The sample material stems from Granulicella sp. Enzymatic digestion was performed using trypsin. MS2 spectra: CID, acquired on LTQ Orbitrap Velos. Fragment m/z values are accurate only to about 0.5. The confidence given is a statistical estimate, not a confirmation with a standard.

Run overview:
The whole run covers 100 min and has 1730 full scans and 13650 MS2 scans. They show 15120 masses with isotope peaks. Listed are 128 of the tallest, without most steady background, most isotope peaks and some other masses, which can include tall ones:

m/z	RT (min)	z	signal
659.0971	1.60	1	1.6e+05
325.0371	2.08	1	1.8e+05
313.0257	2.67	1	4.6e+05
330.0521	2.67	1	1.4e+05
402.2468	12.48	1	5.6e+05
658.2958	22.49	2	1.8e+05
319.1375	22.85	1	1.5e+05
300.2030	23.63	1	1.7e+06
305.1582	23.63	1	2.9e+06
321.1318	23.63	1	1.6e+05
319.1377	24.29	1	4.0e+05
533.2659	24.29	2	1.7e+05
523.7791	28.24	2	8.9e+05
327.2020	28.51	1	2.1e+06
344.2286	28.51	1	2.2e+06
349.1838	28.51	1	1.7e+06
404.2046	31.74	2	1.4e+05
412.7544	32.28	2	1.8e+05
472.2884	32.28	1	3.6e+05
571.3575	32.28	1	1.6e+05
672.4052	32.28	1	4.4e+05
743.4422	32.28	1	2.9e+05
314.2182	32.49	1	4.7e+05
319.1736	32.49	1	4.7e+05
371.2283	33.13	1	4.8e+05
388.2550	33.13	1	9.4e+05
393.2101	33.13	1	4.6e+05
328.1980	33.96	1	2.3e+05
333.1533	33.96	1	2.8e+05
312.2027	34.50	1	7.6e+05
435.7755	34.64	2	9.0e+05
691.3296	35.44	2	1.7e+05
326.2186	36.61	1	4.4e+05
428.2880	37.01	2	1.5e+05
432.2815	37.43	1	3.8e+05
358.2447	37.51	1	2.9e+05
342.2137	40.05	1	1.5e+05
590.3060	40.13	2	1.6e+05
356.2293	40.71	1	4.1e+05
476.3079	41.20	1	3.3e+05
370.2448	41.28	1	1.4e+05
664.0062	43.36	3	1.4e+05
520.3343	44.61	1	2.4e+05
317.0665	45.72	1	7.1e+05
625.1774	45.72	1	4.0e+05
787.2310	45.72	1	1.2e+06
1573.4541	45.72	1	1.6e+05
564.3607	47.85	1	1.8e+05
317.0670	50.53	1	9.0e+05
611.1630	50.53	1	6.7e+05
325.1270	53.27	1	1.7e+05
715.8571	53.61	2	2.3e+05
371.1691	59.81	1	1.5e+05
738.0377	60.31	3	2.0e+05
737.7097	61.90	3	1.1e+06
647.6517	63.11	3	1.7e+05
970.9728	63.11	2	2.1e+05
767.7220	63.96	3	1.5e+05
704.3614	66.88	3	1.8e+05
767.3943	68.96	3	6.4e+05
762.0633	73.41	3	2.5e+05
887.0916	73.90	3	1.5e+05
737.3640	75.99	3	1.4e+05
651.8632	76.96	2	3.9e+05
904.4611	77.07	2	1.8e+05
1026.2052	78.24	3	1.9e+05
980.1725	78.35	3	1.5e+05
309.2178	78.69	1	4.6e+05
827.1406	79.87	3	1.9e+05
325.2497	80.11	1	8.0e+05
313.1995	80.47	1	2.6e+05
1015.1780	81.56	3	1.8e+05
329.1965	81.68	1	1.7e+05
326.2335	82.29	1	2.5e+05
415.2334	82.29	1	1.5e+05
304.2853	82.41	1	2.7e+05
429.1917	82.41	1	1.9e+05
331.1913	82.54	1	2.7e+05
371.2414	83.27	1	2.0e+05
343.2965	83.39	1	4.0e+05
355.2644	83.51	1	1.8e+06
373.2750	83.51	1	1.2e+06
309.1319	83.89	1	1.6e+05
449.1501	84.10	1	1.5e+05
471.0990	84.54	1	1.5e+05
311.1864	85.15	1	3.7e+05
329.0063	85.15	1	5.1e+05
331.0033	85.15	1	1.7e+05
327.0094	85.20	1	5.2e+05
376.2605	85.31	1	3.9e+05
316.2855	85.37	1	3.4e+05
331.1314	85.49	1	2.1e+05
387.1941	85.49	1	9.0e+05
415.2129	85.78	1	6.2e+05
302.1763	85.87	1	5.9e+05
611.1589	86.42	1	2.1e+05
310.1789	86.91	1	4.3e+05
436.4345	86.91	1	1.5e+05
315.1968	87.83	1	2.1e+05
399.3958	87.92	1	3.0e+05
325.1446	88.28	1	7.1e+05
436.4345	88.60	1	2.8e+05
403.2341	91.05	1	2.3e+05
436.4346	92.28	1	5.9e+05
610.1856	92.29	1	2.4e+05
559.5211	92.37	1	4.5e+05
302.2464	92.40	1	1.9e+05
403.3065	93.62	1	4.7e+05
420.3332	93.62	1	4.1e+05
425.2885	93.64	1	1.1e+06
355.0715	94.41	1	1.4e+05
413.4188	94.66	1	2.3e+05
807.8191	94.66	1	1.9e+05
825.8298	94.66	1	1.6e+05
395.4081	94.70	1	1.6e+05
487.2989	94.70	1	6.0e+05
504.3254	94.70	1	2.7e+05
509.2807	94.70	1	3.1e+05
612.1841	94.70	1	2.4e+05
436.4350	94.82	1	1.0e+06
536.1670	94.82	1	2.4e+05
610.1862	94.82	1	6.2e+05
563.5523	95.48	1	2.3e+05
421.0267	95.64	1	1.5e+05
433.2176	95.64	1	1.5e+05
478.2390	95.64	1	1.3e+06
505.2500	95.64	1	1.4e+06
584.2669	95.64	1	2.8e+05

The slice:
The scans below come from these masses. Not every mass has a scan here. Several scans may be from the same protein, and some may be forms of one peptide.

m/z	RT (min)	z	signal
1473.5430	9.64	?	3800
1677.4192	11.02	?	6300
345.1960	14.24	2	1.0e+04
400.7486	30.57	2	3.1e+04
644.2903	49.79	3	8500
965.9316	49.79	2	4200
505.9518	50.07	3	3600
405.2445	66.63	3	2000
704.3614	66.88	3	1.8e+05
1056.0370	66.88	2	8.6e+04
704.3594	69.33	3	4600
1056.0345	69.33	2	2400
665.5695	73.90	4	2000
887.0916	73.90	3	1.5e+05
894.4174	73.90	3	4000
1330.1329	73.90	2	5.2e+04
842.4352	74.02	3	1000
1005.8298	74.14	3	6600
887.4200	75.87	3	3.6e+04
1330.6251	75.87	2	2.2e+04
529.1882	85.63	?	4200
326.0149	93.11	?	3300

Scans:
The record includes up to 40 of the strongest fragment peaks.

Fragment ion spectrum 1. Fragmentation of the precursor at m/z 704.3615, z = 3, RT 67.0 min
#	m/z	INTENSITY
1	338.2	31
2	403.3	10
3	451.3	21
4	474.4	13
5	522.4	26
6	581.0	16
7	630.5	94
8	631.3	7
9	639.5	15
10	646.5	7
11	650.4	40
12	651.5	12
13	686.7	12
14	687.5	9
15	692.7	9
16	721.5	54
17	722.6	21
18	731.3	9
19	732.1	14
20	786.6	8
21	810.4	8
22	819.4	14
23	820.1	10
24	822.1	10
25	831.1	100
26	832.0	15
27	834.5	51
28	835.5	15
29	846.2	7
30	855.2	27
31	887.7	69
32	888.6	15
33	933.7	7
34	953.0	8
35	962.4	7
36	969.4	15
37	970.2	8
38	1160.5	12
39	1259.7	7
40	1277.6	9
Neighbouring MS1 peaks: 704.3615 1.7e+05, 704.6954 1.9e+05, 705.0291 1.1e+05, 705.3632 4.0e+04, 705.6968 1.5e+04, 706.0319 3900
Candidate: TSDVAGDGTTTATVLAQAIYR, confident
From: Chaperonin GroEL (groEL, A0A7W8E5M3, Granulicella aggregans)
Peak identities:
338.2: y2+
403.3: b4+
451.3: y3+
474.4: b5+
522.4: y4+
581.0: b13-H2O++
630.5: b14-H2O++
639.5: b14++
646.5: b7+
650.4: y5+
651.5: y5+ M+1
721.5: y6+
722.6: y6+ M+1
731.3: b16++
786.6: b17-H2O++
810.4: y16-H2O++
819.4: y16++
822.1: b18-H2O++
831.1: b18++
834.5: y7+
835.5: y7+ M+1
846.2: y17-H2O++
855.2: y17++
887.7: b19++
933.7: y8+
953.0: y19-H2O++
962.4: y19++
969.4: b20++
1160.5: b13-H2O+
1259.7: b14-H2O+
1277.6: b14+

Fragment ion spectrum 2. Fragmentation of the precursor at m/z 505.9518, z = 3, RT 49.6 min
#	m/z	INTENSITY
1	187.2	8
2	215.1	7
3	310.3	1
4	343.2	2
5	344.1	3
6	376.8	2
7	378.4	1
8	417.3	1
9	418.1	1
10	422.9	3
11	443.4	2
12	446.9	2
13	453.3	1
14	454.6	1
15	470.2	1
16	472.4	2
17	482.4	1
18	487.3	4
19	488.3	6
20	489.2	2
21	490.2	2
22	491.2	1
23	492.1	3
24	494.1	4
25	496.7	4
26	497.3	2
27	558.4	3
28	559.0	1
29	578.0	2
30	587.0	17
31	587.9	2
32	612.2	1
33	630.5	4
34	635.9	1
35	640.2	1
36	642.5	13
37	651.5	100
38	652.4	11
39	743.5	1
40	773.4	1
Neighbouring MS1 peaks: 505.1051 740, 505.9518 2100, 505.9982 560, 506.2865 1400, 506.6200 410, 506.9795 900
Candidate: unknown

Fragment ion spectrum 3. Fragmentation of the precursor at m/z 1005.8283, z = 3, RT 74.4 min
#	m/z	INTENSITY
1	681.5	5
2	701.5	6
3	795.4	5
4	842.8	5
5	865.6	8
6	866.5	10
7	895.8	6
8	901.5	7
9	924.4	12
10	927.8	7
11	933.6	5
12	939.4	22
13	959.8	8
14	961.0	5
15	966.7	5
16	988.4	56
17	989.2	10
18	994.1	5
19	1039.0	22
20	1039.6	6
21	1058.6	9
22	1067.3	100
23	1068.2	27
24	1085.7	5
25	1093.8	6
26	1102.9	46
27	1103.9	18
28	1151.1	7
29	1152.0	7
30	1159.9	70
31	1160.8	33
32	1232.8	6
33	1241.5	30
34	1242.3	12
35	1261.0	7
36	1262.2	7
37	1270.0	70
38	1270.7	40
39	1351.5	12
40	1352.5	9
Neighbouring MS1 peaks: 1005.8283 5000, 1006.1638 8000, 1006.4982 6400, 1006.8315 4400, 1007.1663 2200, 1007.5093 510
Candidate: EANYGYNAGTGAYEDLVAAGVIDPTKVTR, fairly confident
From: a variant or close relative of Chaperonin GroEL (groEL, A0A7W8E5M3, Granulicella aggregans)
Peak identities:
701.5: y6+
866.5: b8-NH3+
924.4: y17++
939.4: y27+++
959.8: y18++
988.4: y19++
1039.0: y20++
1067.3: y21++
1085.7: y10+
1102.9: y22++
1159.9: y23++
1241.5: y24++
1270.0: y25++
1351.5: y26++

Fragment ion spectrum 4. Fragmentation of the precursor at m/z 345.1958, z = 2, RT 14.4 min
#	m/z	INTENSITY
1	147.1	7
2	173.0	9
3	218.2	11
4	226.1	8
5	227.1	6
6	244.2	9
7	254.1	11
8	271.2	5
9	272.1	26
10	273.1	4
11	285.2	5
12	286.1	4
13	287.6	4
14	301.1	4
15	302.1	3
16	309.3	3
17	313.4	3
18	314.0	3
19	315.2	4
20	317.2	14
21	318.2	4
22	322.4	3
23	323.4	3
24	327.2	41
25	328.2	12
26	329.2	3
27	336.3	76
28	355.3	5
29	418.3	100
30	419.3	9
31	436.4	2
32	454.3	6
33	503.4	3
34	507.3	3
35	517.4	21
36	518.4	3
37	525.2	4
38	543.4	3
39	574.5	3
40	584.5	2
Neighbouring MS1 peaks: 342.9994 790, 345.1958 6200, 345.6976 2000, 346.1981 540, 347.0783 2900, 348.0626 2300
Candidate: DGVTVAK, fairly confident
From: Chaperonin GroEL (groEL, A0A7W8E5M3, Granulicella aggregans)
Peak identities:
147.1: y1+
173.0: b2+
218.2: y2+
244.2: a3+
254.1: b3-H2O+
272.1: b3+
317.2: y3+
336.3: precursor-H2O++
418.3: y4+
419.3: y4+ M+1
454.3: b5-H2O+
517.4: y5+
518.4: y5+ M+1
525.2: b6-H2O+
543.4: b6+

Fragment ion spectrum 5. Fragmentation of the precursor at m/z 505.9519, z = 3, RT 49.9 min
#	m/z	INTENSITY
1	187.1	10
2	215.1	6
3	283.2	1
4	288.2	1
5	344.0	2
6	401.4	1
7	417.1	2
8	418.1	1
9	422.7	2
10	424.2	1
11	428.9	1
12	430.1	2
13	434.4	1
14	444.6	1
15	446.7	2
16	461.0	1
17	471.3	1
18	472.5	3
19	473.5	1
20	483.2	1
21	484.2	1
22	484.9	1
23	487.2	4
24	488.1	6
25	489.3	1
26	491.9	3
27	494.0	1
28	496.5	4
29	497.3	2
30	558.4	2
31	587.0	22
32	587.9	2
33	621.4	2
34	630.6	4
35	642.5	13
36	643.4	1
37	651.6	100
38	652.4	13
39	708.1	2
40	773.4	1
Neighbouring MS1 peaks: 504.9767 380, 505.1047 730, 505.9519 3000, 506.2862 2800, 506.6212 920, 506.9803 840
Candidate: unknown

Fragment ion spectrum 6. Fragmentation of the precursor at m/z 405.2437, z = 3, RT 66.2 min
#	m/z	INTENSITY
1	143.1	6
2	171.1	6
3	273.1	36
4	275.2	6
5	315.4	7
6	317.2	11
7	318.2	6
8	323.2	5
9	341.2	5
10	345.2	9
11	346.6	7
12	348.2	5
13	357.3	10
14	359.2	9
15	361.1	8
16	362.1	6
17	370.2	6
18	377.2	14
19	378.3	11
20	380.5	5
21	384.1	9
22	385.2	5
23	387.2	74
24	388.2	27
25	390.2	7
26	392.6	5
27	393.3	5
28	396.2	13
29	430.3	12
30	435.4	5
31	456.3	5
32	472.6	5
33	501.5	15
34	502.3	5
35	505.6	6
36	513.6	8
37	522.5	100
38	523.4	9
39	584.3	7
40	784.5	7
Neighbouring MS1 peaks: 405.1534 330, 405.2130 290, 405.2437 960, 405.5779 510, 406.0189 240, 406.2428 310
Candidate: GIDKAVEAIIGK, confident
From: Chaperonin GroEL (groEL, A0A7W8E5M3, Granulicella aggregans)
Peak identities:
143.1: a2+
171.1: b2+
317.2: y3+
357.3: b7++
384.1: b8-H2O++ or b8-NH3++
396.2: b4-H2O+
430.3: y4+
501.5: y5+
502.3: y5+ M+1
522.5: y10++
584.3: b6+
784.5: b8+

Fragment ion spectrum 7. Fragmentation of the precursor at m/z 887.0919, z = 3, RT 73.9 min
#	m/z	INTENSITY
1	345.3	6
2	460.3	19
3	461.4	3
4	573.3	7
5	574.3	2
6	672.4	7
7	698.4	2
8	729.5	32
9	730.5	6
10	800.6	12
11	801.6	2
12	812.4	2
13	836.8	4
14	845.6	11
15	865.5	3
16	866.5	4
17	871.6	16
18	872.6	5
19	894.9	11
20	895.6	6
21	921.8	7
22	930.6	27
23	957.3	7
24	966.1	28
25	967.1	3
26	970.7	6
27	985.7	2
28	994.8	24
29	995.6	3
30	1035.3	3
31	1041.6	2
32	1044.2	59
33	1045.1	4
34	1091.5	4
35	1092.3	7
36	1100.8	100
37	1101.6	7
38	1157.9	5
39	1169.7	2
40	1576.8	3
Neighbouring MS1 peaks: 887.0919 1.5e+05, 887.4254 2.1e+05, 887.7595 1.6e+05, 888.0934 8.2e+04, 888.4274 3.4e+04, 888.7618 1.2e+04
Candidate: EANYGYNAGTGAYEDLVAAGVIDPTK, confident
From: a variant or close relative of Chaperonin GroEL (groEL, A0A7W8E5M3, Granulicella aggregans)
Peak identities:
345.3: y3+
460.3: y4+
461.4: y4+ M+1
573.3: y5+
574.3: y5+ M+1
672.4: y6+
698.4: b6+
729.5: y7+
730.5: y7+ M+1
800.6: y8+
801.6: y8+ M+1
812.4: b7+
845.6: b16++
866.5: b8-NH3+
871.6: y9+
872.6: y9+ M+1
894.9: b17++
930.6: b18++
966.1: b19++
970.7: y10+
985.7: b20-H2O++
994.8: b20++
1041.6: b10+
1044.2: b21++
1100.8: b22++
1169.7: b12+
1576.8: b15+

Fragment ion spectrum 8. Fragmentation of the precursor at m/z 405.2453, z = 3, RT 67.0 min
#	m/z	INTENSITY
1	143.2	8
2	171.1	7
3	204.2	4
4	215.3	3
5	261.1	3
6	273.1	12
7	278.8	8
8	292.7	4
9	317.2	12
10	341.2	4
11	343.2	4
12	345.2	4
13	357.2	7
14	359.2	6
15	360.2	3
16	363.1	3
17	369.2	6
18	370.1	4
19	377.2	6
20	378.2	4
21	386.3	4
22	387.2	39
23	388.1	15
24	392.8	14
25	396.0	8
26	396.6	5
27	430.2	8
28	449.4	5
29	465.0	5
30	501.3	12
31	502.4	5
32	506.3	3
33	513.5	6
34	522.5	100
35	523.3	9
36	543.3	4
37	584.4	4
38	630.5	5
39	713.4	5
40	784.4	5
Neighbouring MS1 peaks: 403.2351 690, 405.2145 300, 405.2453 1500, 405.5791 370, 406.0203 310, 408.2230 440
The same precursor as scan 6. The peaks in common include scan 6's b2+, b6+, b7++, b8+, y3+, y4+, y5+ and y10++.
Candidate: GIDKAVEAIIGK, confident
From: Chaperonin GroEL (groEL, A0A7W8E5M3, Granulicella aggregans)
Peak identities:
143.2: a2+
171.1: b2+
204.2: y2+
292.7: b6++
317.2: y3+
357.2: b7++
392.8: b8++
430.2: y4+
449.4: b9++
465.0: y9++
501.3: y5+
502.4: y5+ M+1
522.5: y10++
584.4: b6+
630.5: y6+
713.4: b7+
784.4: b8+

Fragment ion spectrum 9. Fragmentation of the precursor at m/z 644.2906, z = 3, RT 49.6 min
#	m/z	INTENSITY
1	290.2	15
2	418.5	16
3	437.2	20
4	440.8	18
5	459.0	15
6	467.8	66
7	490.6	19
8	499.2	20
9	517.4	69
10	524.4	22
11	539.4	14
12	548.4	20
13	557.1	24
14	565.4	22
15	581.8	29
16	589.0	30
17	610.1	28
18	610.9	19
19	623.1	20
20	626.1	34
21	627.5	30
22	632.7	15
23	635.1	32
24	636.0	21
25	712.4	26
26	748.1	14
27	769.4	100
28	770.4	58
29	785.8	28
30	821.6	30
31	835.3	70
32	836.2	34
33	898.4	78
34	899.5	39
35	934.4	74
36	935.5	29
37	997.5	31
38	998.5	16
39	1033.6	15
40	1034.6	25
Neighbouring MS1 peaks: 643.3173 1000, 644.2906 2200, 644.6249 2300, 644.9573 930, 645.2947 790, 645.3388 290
Candidate: TM(ox)ETQLDVVEGM(ox)QFDR, confident
From: Chaperonin GroEL (groEL, A0A7W8E5M3, Granulicella aggregans)
Peak identities:
290.2: y2+
437.2: y3+
467.8: b8++
499.2: y8++
517.4: b9++
565.4: y4+
581.8: b10++
712.4: y5+
748.1: b13++
769.4: y6+
770.4: y6+ M+1
821.6: b14++
835.3: b7+
836.2: b7+ M+1
898.4: y7+
899.5: y7+ M+1
934.4: b8+
935.5: b8+ M+1
997.5: y8+
998.5: y8+ M+1
1033.6: b9+

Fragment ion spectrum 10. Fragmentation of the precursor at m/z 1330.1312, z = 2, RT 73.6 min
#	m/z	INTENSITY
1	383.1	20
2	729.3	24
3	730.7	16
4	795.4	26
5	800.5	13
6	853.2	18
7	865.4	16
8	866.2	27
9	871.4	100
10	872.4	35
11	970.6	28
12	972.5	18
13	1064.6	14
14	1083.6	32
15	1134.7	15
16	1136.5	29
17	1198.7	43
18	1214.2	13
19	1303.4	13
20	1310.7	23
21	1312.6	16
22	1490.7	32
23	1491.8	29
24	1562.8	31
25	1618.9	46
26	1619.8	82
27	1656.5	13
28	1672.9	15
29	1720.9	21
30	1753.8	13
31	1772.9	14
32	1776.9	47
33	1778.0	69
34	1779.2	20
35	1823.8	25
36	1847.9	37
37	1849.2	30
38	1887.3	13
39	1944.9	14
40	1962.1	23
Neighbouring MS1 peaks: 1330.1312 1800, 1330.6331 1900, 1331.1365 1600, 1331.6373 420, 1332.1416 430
The same neutral mass as scan 7, at another charge and at about the same time. The peaks in common include that scan's y7+, y8+, y9+ and y10+.
Candidate: EANYGYNAGTGAYEDLVAAGVIDPTK, fairly confident
From: a variant or close relative of Chaperonin GroEL (groEL, A0A7W8E5M3, Granulicella aggregans)
Peak identities:
729.3: y7+
800.5: y8+
865.4: b8-H2O+
866.2: b8-NH3+
871.4: y9+
872.4: y9+ M+1
970.6: y10+
972.5: y20-H2O++
1083.6: y11+
1198.7: y12+
1310.7: y13-NH3+
1490.7: y14+
1491.8: y14+ M+1
1618.9: y16+
1776.9: y18+
1847.9: y19+
1944.9: y20-NH3+
1962.1: y20+

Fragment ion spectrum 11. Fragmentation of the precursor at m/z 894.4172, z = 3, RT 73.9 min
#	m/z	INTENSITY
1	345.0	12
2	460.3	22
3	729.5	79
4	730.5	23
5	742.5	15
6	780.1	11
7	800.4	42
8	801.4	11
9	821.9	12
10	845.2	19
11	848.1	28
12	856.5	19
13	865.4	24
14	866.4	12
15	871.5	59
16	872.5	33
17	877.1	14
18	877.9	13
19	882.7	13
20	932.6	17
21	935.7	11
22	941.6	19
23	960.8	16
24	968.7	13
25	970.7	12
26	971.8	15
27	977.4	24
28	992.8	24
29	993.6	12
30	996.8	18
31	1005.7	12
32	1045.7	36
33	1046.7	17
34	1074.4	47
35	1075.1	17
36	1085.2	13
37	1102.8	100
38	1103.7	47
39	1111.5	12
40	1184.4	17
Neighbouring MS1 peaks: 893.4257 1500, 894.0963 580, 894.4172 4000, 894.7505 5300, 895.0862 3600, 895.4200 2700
Candidate: EANYGYNAGTGAYEDLVAAGVIDPTK + a sodium ion in place of a proton (+21.982 Da) (site open), tentative
From: a variant or close relative of Chaperonin GroEL (groEL, A0A7W8E5M3, Granulicella aggregans), if the peptide is right
Peak identities:
460.3: y4+
729.5: y7+
730.5: y7+ M+1
742.5: b14++
800.4: y8+
801.4: y8+ M+1
856.5: b16++
865.4: b8-H2O+
866.4: b8-H2O+ M+1
871.5: y9+
872.5: y9+ M+1
932.6: b18-H2O++
935.7: y19++
941.6: b18++
970.7: y10+
977.4: b19++
992.8: y20++
1005.7: b20++
1074.4: y21++
1102.8: y22++
1111.5: b22++
1184.4: y23++

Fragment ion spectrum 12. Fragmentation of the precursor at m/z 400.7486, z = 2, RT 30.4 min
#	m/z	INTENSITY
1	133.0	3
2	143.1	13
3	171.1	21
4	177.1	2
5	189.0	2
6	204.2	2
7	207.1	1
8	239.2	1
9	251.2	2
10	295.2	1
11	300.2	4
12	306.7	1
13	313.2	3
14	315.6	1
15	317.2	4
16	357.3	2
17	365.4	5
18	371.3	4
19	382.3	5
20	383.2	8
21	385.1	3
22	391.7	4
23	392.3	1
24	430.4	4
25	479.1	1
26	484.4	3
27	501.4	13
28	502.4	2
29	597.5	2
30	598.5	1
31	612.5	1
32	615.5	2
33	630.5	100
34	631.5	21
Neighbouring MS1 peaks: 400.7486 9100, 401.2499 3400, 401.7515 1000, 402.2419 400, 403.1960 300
Relative to scan 6, the neutral mass is about 413.23 Da lighter. Recurring here: that scan's y3+, y4+ and y5+. Moved by the same mass: scan 6's b6+ to 171.1 (b2+ here), b8+ to 371.3 (b4+ here).
Candidate: AVEAIIGK, confident
From: Chaperonin GroEL (groEL, A0A7W8E5M3, Granulicella aggregans)
Peak identities:
143.1: a2+
171.1: b2+
204.2: y2+
251.2: y5++
300.2: b3+
317.2: y3+
365.4: y7++
371.3: b4+
430.4: y4+
501.4: y5+
502.4: y5+ M+1
630.5: y6+
631.5: y6+ M+1

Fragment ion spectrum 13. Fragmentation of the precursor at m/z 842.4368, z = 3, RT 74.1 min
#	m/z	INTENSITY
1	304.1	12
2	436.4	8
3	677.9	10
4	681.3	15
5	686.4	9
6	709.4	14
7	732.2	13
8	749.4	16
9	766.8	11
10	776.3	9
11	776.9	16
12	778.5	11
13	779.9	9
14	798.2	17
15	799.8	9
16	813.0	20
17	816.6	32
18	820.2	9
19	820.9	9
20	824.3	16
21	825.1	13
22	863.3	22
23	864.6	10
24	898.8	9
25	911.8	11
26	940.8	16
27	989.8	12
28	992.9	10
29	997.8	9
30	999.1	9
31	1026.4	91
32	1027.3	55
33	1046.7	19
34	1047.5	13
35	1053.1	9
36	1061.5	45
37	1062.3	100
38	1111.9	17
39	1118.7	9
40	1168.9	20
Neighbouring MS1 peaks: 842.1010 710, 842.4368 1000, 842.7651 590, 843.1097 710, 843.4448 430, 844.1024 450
Candidate: TSDVAGDGTTTATVLAQAIYREGVK selected as M+1, leaning; alternatively TSDVAGDGTTTATVLAQ(deam)AIYREGVK, doubtful
Either deamidation, or the instrument picked a heavier isotope.
From: Chaperonin GroEL (groEL, A0A7W8E5M3, Granulicella aggregans)
Peak identities, taking the likeliest candidate:
304.1: b3+
776.3: a9+
864.6: y7+
911.8: y17++
997.8: y19++
1026.4: y20++
1061.5: y21++
1111.9: b22++
1168.9: y23++

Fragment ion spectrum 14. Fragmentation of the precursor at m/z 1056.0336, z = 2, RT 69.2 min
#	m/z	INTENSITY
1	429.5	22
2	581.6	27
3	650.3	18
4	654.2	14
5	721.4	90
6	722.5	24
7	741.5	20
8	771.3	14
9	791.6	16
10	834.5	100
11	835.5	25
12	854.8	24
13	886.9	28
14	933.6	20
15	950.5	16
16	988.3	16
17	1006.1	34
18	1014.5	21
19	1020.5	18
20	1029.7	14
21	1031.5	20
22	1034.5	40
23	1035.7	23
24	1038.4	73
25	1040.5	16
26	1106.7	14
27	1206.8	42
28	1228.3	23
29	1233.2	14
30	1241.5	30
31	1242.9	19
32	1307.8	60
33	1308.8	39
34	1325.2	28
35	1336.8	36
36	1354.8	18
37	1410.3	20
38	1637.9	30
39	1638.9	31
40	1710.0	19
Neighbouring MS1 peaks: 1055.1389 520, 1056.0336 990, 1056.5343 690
Same neutral mass as scan 1, in a different charge state, but 2 min later. The peaks in common include scan 1's y5+, y6+, y7+ and y8+.
Candidate: TSDVAGDGTTTATVLAQAIYR, confident
From: Chaperonin GroEL (groEL, A0A7W8E5M3, Granulicella aggregans)
Peak identities:
650.3: y5+
721.4: y6+
722.5: y6+ M+1
834.5: y7+
835.5: y7+ M+1
933.6: y8+
1034.5: y9+
1206.8: y11+
1307.8: y12+
1308.8: y12+ M+1
1637.9: y16+
1638.9: y16+ M+1

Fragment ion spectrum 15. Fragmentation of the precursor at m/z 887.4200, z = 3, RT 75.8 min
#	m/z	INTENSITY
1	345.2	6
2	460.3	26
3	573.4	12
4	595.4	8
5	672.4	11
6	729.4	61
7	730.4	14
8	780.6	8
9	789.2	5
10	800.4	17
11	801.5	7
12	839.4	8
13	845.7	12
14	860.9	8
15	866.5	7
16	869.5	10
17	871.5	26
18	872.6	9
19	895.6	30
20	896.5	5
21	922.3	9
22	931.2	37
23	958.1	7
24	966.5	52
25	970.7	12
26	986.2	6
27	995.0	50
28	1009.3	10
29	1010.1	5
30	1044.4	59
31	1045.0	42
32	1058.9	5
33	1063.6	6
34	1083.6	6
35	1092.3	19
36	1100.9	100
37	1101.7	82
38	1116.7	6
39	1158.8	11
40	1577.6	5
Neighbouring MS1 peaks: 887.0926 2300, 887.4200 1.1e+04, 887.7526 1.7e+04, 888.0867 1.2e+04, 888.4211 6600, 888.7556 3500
Compared with scan 7, the neutral mass is about 0.98 Da heavier. Recurring here: that scan's y3+, y4+, y5+, y6+, y7+, y8+, y9+ and y10+.
Candidate: EANYGYN(deam)AGTGAYEDLVAAGVIDPTK, tentative; alternatively EAN(deam)YGYNAGTGAYEDLVAAGVIDPTK, doubtful
The site of the modification is ambiguous.
From: a variant or close relative of Chaperonin GroEL (groEL, A0A7W8E5M3, Granulicella aggregans), if the peptide is right
Peak identities, taking the likeliest candidate:
345.2: y3+
460.3: y4+
573.4: y5+
672.4: y6+
729.4: y7+
730.4: y7+ M+1
780.6: b15-H2O++
789.2: b15++
800.4: y8+
801.5: y8+ M+1
845.7: b16++
860.9: y17++
871.5: y9+
872.6: y9+ M+1
895.6: b17++
922.3: b18-H2O++ or b18-NH3++
931.2: b18++
966.5: b19++
970.7: y10+
986.2: b20-H2O++
995.0: b20++
1044.4: b21++
1063.6: y21++
1083.6: y11+
1092.3: y22++
1100.9: b22++
1158.8: b23++
1577.6: b15+

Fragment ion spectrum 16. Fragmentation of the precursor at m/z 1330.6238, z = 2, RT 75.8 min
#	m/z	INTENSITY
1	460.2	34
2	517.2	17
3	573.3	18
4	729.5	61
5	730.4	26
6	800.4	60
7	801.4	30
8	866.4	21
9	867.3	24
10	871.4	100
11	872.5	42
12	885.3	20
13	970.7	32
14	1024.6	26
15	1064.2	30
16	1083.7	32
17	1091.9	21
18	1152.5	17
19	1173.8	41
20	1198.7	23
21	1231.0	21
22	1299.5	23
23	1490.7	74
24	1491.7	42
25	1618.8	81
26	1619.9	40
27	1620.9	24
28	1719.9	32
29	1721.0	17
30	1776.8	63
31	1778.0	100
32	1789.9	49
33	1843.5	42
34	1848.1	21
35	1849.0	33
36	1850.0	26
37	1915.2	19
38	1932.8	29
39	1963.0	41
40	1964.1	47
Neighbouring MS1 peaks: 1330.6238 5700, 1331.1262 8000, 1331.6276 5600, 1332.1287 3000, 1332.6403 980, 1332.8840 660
Compared with scan 7, the neutral mass is about 0.98 Da heavier. Shared peaks include scan 7's y4+, y5+, y7+, y8+, y9+ and y10+.
Candidate: EANYGYN(deam)AGTGAYEDLVAAGVIDPTK, fairly confident; alternatively EAN(deam)YGYNAGTGAYEDLVAAGVIDPTK, doubtful
The site of the modification is ambiguous.
From: a variant or close relative of Chaperonin GroEL (groEL, A0A7W8E5M3, Granulicella aggregans)
Peak identities, taking the likeliest candidate:
460.2: y4+
517.2: b5-H2O+
573.3: y5+
729.5: y7+
730.4: y7+ M+1
800.4: y8+
801.4: y8+ M+1
866.4: b8-H2O+
867.3: b8-NH3+
871.4: y9+
872.5: y9+ M+1
970.7: y10+
1024.6: b10-H2O+
1083.7: y11+
1091.9: y22++
1152.5: b12-H2O+
1173.8: y23++
1198.7: y12+
1231.0: y24++
1490.7: y14+
1491.7: y14+ M+1
1618.8: y16+
1619.9: y16+ M+1
1719.9: y17+
1721.0: y17+ M+1
1776.8: y18+
1789.9: b17+
1848.1: y19+
1963.0: y20+
1964.1: y20+ M+1

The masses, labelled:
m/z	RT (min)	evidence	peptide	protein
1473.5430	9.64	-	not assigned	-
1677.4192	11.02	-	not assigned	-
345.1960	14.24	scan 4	DGVTVAK	groEL
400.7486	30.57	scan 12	AVEAIIGK	groEL
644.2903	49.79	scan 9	TM(ox)ETQLDVVEGM(ox)QFDR	groEL
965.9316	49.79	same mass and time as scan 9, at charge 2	TM(ox)ETQLDVVEGM(ox)QFDR	groEL
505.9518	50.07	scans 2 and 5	not assigned	-
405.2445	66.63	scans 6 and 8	GIDKAVEAIIGK	groEL
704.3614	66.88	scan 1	TSDVAGDGTTTATVLAQAIYR	groEL
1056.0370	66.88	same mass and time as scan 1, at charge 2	TSDVAGDGTTTATVLAQAIYR	groEL
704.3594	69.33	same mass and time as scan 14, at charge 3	TSDVAGDGTTTATVLAQAIYR	groEL
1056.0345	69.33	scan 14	TSDVAGDGTTTATVLAQAIYR	groEL
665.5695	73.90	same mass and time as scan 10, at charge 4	EANYGYNAGTGAYEDLVAAGVIDPTK	a variant or close relative of groEL
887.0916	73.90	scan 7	EANYGYNAGTGAYEDLVAAGVIDPTK	a variant or close relative of groEL
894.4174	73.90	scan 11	EANYGYNAGTGAYEDLVAAGVIDPTK + a sodium ion in place of a proton (+21.982 Da) (site open) (only a guess)	a variant or close relative of groEL, if the peptide is right
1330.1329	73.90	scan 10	EANYGYNAGTGAYEDLVAAGVIDPTK	a variant or close relative of groEL
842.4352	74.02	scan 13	TSDVAGDGTTTATVLAQAIYREGVK selected as M+1 (uncertain)	groEL
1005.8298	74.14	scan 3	EANYGYNAGTGAYEDLVAAGVIDPTKVTR	a variant or close relative of groEL
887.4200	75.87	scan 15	EANYGYN(deam)AGTGAYEDLVAAGVIDPTK (uncertain)	a variant or close relative of groEL, if the peptide is right
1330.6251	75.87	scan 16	EANYGYN(deam)AGTGAYEDLVAAGVIDPTK (site uncertain)	a variant or close relative of groEL
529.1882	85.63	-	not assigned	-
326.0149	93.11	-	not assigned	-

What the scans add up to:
- Scans 1, 3, 4, 6, 7, 8, 9, 10, 12, 13, 14 and 16: 8 peptides of Chaperonin GroEL (groEL, A0A7W8E5M3, Granulicella aggregans) or of its close relatives. Scans 11 and 15 may belong here too.